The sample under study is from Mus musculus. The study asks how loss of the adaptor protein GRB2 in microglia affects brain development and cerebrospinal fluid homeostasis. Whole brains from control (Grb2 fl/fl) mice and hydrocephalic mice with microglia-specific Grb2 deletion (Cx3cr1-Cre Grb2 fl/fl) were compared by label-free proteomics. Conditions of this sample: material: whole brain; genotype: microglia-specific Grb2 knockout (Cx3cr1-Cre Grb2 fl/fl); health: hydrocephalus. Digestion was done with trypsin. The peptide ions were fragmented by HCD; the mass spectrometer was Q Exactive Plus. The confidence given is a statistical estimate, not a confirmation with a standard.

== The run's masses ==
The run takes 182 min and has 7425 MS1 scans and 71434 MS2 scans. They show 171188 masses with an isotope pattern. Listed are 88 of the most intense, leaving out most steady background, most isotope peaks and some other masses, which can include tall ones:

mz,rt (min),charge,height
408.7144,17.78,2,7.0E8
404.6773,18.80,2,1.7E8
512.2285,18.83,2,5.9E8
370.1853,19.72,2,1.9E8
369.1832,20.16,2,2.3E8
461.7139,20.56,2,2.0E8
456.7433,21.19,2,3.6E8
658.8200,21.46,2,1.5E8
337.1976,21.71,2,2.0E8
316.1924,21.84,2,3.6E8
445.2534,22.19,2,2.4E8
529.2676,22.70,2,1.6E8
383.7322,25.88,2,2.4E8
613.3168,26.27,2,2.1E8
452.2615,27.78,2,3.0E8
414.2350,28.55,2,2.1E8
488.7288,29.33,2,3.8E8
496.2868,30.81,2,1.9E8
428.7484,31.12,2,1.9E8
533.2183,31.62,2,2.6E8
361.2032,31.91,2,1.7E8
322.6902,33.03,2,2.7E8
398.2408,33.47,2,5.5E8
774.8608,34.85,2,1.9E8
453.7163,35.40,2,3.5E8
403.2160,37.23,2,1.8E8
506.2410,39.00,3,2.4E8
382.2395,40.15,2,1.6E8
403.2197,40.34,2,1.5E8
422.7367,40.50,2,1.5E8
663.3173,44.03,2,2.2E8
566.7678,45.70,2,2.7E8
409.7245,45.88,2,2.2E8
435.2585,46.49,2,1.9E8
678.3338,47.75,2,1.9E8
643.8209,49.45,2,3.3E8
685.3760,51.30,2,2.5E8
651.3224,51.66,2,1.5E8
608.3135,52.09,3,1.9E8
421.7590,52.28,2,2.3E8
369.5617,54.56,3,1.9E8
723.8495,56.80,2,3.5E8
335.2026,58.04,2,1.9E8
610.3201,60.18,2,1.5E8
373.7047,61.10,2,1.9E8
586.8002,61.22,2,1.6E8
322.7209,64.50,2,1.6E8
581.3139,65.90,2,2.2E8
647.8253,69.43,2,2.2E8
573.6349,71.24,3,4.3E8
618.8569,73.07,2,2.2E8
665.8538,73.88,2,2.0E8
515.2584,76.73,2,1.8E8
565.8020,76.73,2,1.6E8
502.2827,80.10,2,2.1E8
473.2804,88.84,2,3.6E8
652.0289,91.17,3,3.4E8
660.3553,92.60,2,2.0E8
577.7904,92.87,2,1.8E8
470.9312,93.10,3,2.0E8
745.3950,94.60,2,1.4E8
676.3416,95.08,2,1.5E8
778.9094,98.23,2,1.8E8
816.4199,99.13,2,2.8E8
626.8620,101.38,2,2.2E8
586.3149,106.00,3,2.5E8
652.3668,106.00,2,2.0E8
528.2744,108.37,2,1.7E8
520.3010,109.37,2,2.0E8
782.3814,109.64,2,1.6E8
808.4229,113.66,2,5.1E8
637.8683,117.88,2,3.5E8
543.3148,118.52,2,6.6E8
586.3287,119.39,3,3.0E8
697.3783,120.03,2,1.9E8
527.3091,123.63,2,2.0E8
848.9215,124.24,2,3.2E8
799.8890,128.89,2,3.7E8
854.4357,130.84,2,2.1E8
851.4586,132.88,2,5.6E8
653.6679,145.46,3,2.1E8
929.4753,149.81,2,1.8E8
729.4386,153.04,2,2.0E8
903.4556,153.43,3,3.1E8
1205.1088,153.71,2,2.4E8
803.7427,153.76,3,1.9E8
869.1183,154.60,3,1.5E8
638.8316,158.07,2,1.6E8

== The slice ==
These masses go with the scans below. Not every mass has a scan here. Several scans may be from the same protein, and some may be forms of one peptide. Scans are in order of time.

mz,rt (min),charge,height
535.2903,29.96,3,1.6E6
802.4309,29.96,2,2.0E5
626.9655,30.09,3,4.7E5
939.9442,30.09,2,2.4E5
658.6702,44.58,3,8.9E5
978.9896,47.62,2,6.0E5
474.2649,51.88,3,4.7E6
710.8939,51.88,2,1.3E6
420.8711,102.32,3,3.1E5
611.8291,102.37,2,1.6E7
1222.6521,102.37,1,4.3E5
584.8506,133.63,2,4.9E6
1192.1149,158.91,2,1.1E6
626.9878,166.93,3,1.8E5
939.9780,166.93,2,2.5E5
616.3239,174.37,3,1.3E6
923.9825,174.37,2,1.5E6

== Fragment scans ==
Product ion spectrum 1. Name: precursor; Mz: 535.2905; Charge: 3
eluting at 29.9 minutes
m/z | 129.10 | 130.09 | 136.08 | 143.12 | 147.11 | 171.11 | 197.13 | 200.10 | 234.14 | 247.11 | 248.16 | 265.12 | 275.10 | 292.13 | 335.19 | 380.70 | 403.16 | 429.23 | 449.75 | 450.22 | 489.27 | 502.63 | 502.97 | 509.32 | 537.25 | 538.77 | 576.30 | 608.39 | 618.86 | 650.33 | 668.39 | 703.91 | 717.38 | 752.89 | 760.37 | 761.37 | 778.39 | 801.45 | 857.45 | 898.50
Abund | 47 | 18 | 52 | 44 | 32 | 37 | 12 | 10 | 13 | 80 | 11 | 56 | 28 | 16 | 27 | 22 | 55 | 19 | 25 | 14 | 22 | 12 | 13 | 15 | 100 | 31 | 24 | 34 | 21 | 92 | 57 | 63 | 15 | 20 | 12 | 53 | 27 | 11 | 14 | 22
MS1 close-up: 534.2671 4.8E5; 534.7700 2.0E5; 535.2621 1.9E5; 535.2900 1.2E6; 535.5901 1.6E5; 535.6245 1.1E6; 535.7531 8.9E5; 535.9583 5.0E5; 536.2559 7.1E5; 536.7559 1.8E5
Best match: VAVVRT[+79.9663]PPKSPSASK
How sure: highly likely
Source protein: Microtubule-associated protein tau (Mapt, P10637)
Marked peaks: 129.10 -> y1-H2O, 130.09 -> y1-NH3, 143.12 -> a2, 147.11 -> y1, 171.11 -> b2, 234.14 -> y2, 449.75 -> y9^2, 489.27 -> y5, 502.63 -> precursor-H3PO4^3, 502.97 -> precursor-H3PO4^3 M+1, 576.30 -> y6, 608.39 -> b6-H3PO4, 618.86 -> y12-H3PO4^2, 668.39 -> y13-H3PO4^2, 703.91 -> y14-H3PO4^2, 717.38 -> y13^2, 752.89 -> y14^2, 801.45 -> y8, 898.50 -> y9

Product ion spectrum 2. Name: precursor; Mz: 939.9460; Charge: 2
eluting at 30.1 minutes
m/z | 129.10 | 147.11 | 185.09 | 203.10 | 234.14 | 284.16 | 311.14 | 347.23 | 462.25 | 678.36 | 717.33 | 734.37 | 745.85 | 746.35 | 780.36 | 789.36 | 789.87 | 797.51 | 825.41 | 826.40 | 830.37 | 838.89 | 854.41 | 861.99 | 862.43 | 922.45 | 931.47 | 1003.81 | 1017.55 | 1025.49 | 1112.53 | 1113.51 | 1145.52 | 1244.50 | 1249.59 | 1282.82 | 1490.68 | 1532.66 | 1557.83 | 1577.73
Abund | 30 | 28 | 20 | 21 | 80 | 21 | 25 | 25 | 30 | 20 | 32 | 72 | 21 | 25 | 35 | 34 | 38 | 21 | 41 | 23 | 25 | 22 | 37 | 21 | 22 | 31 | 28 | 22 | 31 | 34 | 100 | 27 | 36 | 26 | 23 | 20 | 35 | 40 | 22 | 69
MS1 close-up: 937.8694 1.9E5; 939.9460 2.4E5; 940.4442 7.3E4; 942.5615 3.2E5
Best match: TTVSGPSHSYQGSQDLSK
How sure: almost certain
Source protein: Dehydrogenase/reductase SDR family member 13 (Dhrs13, Q5SS80)
Marked peaks: 129.10 -> y1-H2O, 147.11 -> y1, 185.09 -> b2-H2O, 203.10 -> b2, 234.14 -> y2, 284.16 -> b3-H2O, 347.23 -> y3, 462.25 -> y4, 717.33 -> y13^2, 734.37 -> y7, 745.85 -> y14^2, 746.35 -> y14^2 M+1, 780.36 -> y15-H2O^2, 789.36 -> y15^2, 789.87 -> y15^2 M+1, 826.40 -> a9, 830.37 -> y16-NH3^2, 838.89 -> y16^2, 854.41 -> b9, 862.43 -> y8, 1025.49 -> y9, 1112.53 -> y10, 1145.52 -> b11, 1249.59 -> y11, 1490.68 -> y14, 1532.66 -> b15, 1577.73 -> y15

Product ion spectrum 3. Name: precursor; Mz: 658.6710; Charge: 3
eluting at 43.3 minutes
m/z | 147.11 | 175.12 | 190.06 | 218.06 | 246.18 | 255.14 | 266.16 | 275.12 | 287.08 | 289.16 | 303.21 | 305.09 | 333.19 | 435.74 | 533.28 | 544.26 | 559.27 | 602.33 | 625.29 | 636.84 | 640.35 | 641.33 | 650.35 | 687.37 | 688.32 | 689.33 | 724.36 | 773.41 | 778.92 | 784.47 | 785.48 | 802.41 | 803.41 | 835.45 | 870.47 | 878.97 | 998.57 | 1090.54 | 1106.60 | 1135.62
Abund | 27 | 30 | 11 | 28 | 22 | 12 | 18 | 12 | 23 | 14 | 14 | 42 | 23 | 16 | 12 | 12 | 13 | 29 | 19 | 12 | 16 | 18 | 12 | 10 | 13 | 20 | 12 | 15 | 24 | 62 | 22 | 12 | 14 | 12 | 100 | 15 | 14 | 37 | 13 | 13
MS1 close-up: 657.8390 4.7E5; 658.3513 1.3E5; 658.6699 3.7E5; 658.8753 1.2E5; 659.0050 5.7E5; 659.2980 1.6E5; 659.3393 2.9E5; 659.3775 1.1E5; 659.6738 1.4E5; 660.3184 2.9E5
Best match: C[+57.0215]GSLGNIHHKPGGGQVEVK
How sure: almost certain
Source protein: Microtubule-associated protein tau (Mapt, P10637)
Marked peaks: 147.11 -> y1, 190.06 -> a2, 218.06 -> b2, 246.18 -> y2, 266.16 -> int(HK), 275.12 -> int(HH), 287.08 -> b3-H2O, 305.09 -> b3, 435.74 -> y9^2, 544.26 -> b10-NH3^2, 636.84 -> y12^2, 773.41 -> y8, 778.92 -> y15^2, 870.47 -> y9, 878.97 -> y17^2, 998.57 -> y10, 1135.62 -> y11

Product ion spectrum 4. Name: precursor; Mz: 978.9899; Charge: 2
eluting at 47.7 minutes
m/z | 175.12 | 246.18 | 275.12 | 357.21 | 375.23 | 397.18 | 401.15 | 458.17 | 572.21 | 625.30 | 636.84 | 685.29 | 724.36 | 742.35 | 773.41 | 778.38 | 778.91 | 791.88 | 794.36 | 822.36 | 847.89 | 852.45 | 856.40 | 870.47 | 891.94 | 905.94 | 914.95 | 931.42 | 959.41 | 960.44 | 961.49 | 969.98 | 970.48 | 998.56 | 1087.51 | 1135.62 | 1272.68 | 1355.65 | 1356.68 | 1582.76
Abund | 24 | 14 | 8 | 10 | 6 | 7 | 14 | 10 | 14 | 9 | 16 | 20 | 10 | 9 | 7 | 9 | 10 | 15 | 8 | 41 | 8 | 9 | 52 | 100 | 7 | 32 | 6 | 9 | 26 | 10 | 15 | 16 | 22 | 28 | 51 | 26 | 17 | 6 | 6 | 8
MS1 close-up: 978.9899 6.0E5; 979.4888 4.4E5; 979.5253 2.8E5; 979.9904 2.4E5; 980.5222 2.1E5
Against scan 3, the neutral mass is about 17.03 Da lighter. Recurring here: that scan's y2, y8, y9, y10, y11, y12^2 and y15^2.
Best match: C[+39.9949]GSLGNIHHKPGGGQVEVK
How sure: more likely than not
Source protein: Microtubule-associated protein tau (Mapt, P10637), if the peptide is right
Marked peaks: 246.18 -> y2, 275.12 -> int(HH), 357.21 -> y3-H2O, 375.23 -> y3, 397.18 -> int(PGGGQ), 401.15 -> b4, 458.17 -> b5, 572.21 -> b6, 636.84 -> y12^2, 685.29 -> b7, 742.35 -> b15^2, 773.41 -> y8, 778.91 -> y15^2, 791.88 -> b16^2, 794.36 -> a8, 822.36 -> b8, 847.89 -> b17-NH3^2, 852.45 -> y9-H2O, 856.40 -> b17^2, 870.47 -> y9, 905.94 -> b18^2, 931.42 -> a9, 959.41 -> b9, 969.98 -> precursor-H2O^2, 970.48 -> precursor-NH3^2, 998.56 -> y10, 1087.51 -> b10, 1135.62 -> y11, 1272.68 -> y12, 1582.76 -> b16

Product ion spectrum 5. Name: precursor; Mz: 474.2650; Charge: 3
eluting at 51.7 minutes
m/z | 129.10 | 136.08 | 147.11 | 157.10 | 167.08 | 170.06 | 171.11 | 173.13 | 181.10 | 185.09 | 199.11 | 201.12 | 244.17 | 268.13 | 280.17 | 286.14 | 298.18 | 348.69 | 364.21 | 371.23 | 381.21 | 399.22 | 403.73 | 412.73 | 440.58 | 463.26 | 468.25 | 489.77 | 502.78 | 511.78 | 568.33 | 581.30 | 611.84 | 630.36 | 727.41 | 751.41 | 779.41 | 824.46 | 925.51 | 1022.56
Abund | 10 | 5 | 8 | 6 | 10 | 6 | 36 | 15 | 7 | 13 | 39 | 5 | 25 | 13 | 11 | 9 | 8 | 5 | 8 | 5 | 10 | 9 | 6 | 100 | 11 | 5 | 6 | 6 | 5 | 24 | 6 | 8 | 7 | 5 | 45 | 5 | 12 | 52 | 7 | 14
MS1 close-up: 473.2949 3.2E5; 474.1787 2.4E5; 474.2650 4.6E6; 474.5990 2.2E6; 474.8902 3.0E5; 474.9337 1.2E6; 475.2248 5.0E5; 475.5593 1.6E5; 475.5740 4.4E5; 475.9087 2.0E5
Best match: TPSLPTPPTREPK
How sure: almost certain
Source protein: Microtubule-associated protein tau (Mapt, P10637)
Marked peaks: 129.10 -> y1-H2O, 147.11 -> y1, 157.10 -> int(PS-CO), 167.08 -> int(PS-H2O), 171.11 -> a2, 173.13 -> int(SL-CO), 181.10 -> b2-H2O, 185.09 -> int(PS), 199.11 -> b2, 201.12 -> int(SL), 244.17 -> y2, 268.13 -> b3-H2O, 280.17 -> int(PSL-H2O), 286.14 -> b3, 298.18 -> int(PSL), 364.21 -> y6^2, 371.23 -> a4, 381.21 -> b4-H2O, 399.22 -> b4, 403.73 -> y7-H2O^2, 412.73 -> y7^2, 440.58 -> y12^3, 463.26 -> y8^2, 502.78 -> y9-H2O^2, 511.78 -> y9^2, 568.33 -> y10^2, 581.30 -> int(PPTRE), 611.84 -> y11^2, 630.36 -> y5, 727.41 -> y6, 824.46 -> y7, 925.51 -> y8, 1022.56 -> y9

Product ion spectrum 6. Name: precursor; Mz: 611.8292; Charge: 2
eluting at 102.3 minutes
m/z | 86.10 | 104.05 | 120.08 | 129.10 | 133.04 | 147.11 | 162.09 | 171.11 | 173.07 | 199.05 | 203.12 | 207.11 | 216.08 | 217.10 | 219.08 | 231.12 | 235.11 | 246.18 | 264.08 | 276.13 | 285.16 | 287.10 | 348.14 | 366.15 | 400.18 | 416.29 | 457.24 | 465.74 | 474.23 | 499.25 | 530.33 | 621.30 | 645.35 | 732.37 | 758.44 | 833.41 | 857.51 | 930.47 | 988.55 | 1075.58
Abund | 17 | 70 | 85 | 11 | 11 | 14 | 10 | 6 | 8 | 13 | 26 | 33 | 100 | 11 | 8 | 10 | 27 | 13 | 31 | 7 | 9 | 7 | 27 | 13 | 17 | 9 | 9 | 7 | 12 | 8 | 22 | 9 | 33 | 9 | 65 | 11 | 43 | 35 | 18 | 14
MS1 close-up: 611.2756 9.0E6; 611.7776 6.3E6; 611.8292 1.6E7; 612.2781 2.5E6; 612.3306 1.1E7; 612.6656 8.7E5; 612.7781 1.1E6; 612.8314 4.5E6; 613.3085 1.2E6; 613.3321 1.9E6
Best match: FSMVIDNGIVK
How sure: almost certain
Source protein: Peroxiredoxin-5, mitochondrial (Prdx5, P99029)
Marked peaks: 86.10 -> imm. L/I, 104.05 -> imm. M, 120.08 -> imm. F, 129.10 -> y1-H2O, 147.11 -> y1, 171.11 -> int(GI), 203.12 -> int(MV-CO), 207.11 -> a2, 219.08 -> int(SM), 231.12 -> int(MV), 235.11 -> b2, 246.18 -> y2, 285.16 -> int(NGI), 287.10 -> int(DNG), 348.14 -> b3-H2O, 366.15 -> b3, 400.18 -> int(IDNG), 416.29 -> y4, 530.33 -> y5, 645.35 -> y6, 758.44 -> y7, 857.51 -> y8, 988.55 -> y9, 1075.58 -> y10
Apparently also in the isolation window: C[+57.0215]MPTFQFYK/2 at m/z 611.28, with 457.24 -> y3, 732.37 -> y5, 833.41 -> y6, 930.47 -> y7

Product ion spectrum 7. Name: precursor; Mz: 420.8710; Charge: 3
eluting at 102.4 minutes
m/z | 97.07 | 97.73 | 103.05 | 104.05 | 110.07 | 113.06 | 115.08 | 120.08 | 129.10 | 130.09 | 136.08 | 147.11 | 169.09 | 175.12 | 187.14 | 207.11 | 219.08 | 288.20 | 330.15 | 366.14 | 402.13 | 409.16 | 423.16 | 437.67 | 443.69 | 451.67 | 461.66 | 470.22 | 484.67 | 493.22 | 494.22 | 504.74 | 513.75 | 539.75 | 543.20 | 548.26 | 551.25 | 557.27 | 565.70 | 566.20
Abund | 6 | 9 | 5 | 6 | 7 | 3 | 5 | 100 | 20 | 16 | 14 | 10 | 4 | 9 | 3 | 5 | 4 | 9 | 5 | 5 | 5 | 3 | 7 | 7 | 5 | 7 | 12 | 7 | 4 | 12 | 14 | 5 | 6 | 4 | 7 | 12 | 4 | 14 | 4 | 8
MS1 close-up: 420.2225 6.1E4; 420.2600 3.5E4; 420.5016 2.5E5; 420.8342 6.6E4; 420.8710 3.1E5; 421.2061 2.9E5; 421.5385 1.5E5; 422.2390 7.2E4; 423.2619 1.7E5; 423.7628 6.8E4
Best match: FSMVIDNGIVK plus a calcium ion in place of two protons (+37.947 Da), site not determined
How sure: less likely
Source protein: Peroxiredoxin-5, mitochondrial (Prdx5, P99029), if the peptide is right
Marked peaks: 104.05 -> imm. M, 120.08 -> imm. F, 129.10 -> y1-H2O, 130.09 -> y1-NH3, 147.11 -> y1, 207.11 -> a2, 219.08 -> int(SM), 504.74 -> y9-H2O^2, 513.75 -> y9^2, 548.26 -> y10-H2O^2, 557.27 -> y10^2

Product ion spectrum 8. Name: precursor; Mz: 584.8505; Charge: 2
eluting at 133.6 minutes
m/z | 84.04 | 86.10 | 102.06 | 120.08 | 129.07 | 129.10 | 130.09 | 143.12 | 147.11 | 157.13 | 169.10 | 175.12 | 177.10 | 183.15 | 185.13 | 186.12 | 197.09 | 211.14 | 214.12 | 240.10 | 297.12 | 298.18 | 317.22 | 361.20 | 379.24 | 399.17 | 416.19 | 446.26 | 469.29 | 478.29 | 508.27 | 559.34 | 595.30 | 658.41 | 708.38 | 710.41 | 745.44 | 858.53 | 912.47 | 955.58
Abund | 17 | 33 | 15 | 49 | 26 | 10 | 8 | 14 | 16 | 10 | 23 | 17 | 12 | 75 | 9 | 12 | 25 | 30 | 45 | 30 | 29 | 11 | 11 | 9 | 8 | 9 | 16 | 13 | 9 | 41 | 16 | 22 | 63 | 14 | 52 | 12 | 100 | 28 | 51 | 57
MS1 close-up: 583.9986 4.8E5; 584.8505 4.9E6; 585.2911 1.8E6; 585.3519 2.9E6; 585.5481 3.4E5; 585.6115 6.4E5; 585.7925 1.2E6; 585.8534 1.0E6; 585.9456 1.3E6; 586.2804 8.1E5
Best match: VNPLSVLEAVK
How sure: almost certain
Source protein: Peroxiredoxin-like 2A (Prxl2a, Q9CYH2)
Marked peaks: 84.04 -> imm. E-H2O, 86.10 -> imm. L/I, 102.06 -> imm. E, 129.10 -> y1-H2O, 130.09 -> y1-NH3, 147.11 -> y1, 183.15 -> int(PL-CO), 186.12 -> a2, 197.09 -> b2-NH3, 211.14 -> int(PL), 214.12 -> b2, 298.18 -> int(PLS), 317.22 -> y3, 446.26 -> y4, 469.29 -> y9-H2O^2, 478.29 -> y9^2, 559.34 -> y5, 658.41 -> y6, 745.44 -> y7, 858.53 -> y8, 955.58 -> y9
Apparently also in the isolation window: EQGFLSFWR/2 at m/z 585.29, with 175.12 -> y1, 361.20 -> y2, 508.27 -> y3, 595.30 -> y4, 708.38 -> y5, 912.47 -> y7

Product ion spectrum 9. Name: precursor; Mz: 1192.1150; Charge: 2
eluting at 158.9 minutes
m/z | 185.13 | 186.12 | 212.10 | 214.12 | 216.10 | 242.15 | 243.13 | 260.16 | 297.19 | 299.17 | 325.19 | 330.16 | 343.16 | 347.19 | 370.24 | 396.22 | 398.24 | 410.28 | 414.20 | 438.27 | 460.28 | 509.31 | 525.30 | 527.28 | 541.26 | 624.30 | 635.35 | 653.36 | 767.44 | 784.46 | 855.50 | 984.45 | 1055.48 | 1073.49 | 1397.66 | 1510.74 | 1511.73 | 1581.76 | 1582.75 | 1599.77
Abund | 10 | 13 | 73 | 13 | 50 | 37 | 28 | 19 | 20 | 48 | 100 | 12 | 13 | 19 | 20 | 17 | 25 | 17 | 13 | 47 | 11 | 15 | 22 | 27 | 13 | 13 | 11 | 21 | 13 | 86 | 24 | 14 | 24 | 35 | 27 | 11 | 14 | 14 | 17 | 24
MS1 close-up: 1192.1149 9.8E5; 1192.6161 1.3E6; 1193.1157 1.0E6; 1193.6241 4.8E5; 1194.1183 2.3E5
Best match: ALNVEPDGTGLTC[+57.0215]SLAPNILSQL
How sure: highly likely
Source protein: Peroxiredoxin-5, mitochondrial (Prdx5, P99029)
Marked peaks: 185.13 -> b2, 186.12 -> int(NV-CO), 212.10 -> int(PN), 214.12 -> int(NV), 216.10 -> int(SQ), 242.15 -> y2-H2O, 243.13 -> y2-NH3, 260.16 -> y2, 299.17 -> b3, 325.19 -> int(PNI), 330.16 -> y3-NH3, 343.16 -> int(NVE), 347.19 -> y3, 370.24 -> a4, 396.22 -> int(LAPN), 398.24 -> b4, 438.27 -> int(PNIL), 460.28 -> y4, 525.30 -> int(PNILS), 527.28 -> b5, 541.26 -> int(PDGTGL), 653.36 -> int(PNILSQ), 767.44 -> y7-NH3, 784.46 -> y7, 855.50 -> y8, 1581.76 -> b16-H2O, 1582.75 -> b16-NH3, 1599.77 -> b16

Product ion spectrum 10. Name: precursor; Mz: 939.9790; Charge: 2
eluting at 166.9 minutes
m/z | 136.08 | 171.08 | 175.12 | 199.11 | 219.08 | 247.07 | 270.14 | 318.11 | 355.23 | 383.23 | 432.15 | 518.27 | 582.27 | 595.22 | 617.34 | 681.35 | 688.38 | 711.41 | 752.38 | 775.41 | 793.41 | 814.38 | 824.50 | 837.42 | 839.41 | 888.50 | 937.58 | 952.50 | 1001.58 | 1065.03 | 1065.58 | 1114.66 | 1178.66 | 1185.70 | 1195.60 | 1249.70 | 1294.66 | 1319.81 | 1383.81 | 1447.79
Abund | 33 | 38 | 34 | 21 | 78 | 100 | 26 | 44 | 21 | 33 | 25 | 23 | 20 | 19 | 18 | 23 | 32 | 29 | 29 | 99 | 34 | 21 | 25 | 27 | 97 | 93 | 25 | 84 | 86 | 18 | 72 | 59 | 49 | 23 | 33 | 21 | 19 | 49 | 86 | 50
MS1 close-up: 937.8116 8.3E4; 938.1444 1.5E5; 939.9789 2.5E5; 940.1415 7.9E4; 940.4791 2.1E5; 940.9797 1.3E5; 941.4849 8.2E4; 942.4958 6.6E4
Best match: DMANPTALLLSAVM[+15.9949]M[+15.9949]LR
How sure: almost certain
Source protein: Isocitrate dehydrogenase [NAD] subunit alpha, mitochondrial (Idh3a, Q9D6R2)
Marked peaks: 175.12 -> y1, 199.11 -> int(PT), 219.08 -> a2, 247.07 -> b2, 270.14 -> int(PTA), 318.11 -> b3, 383.23 -> int(PTAL), 432.15 -> b4, 518.27 -> y4-CH4SO, 582.27 -> y4, 617.34 -> y5-CH4SO, 681.35 -> y5, 688.38 -> y6-CH4SO, 752.38 -> y6, 775.41 -> y7-CH4SO, 814.38 -> b8, 839.41 -> y7, 888.50 -> y8-CH4SO, 952.50 -> y8, 1001.58 -> y9-CH4SO, 1065.58 -> y9, 1114.66 -> y10-CH4SO, 1178.66 -> y10, 1185.70 -> y11-CH4SO, 1249.70 -> y11, 1447.79 -> y13

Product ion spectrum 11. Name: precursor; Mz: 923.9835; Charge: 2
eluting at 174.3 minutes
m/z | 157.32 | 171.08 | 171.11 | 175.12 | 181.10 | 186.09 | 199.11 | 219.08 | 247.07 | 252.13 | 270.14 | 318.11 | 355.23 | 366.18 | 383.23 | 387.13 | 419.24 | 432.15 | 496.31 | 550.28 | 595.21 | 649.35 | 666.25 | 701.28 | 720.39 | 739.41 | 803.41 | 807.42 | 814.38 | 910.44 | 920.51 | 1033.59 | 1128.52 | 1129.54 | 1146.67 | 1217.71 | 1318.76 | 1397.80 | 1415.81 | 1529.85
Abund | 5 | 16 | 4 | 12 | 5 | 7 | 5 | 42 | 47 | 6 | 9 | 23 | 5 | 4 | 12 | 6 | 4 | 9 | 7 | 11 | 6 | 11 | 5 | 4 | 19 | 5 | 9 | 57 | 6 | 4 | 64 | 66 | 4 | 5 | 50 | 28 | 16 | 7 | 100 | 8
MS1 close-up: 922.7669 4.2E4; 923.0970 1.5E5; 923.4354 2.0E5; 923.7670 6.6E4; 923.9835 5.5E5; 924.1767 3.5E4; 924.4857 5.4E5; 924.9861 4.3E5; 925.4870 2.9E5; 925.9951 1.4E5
Relative to scan 10, the neutral mass is about 31.99 Da lighter. Shared peaks include that scan's b2, b3, b4, b8 and y1. Shifted by that mass: that scan's y4 to 550.28, y5 to 649.35, y6 to 720.39, y7 to 807.42, y8 to 920.51.
Best match: DMANPTALLLSAVMMLR
How sure: almost certain
Source protein: Isocitrate dehydrogenase [NAD] subunit alpha, mitochondrial (Idh3a, Q9D6R2)
Marked peaks: 171.11 -> int(AV), 175.12 -> y1, 181.10 -> int(PT-H2O), 186.09 -> int(AN), 199.11 -> int(PT), 219.08 -> a2, 247.07 -> b2, 252.13 -> int(PTA-H2O), 270.14 -> int(PTA), 318.11 -> b3, 383.23 -> int(PTAL), 419.24 -> y3, 432.15 -> b4, 496.31 -> int(PTALL), 550.28 -> y4, 649.35 -> y5, 720.39 -> y6, 807.42 -> y7, 814.38 -> b8, 910.44 -> b9-NH3, 920.51 -> y8, 1033.59 -> y9, 1146.67 -> y10, 1217.71 -> y11, 1318.76 -> y12, 1397.80 -> y13-H2O, 1415.81 -> y13, 1529.85 -> y14

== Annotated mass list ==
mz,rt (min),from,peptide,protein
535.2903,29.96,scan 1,VAVVRT[+79.9663]PPKSPSASK,Mapt
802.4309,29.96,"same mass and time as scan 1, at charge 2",VAVVRT[+79.9663]PPKSPSASK,Mapt
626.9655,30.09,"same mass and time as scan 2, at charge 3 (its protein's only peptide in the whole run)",TTVSGPSHSYQGSQDLSK,Dhrs13 (rests on one peptide)
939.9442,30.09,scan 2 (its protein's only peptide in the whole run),TTVSGPSHSYQGSQDLSK,Dhrs13 (rests on one peptide)
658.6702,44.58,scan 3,C[+57.0215]GSLGNIHHKPGGGQVEVK,Mapt
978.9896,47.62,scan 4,C[+39.9949]GSLGNIHHKPGGGQVEVK (uncertain),"Mapt, if the peptide is right"
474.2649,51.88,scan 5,TPSLPTPPTREPK,Mapt
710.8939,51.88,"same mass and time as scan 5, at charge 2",TPSLPTPPTREPK,Mapt
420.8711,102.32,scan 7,FSMVIDNGIVK with a calcium ion in place of two protons (+37.947 Da) (unlocalised) (only a guess),"Prdx5, if the peptide is right"
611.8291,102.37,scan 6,FSMVIDNGIVK,Prdx5
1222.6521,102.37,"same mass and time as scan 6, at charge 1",FSMVIDNGIVK,Prdx5
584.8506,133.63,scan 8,VNPLSVLEAVK,Prxl2a
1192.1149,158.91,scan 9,ALNVEPDGTGLTC[+57.0215]SLAPNILSQL,Prdx5
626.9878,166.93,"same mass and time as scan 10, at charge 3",DMANPTALLLSAVM[+15.9949]M[+15.9949]LR,Idh3a
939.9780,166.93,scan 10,DMANPTALLLSAVM[+15.9949]M[+15.9949]LR,Idh3a
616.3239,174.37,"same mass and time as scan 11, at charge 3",DMANPTALLLSAVMMLR,Idh3a
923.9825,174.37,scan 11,DMANPTALLLSAVMMLR,Idh3a

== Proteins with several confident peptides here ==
- Scans 1, 3 and 5: 3 peptides of Microtubule-associated protein tau (Mapt, P10637). These scans cover residues 504-516, 518-532 and 614-632 of its 733 residues. Scan 4 may belong here too.
- Scans 6 and 9: 2 peptides of Peroxiredoxin-5, mitochondrial (Prdx5, P99029). These scans cover residues 177-210 of its 210 residues. Scan 7 may belong here too.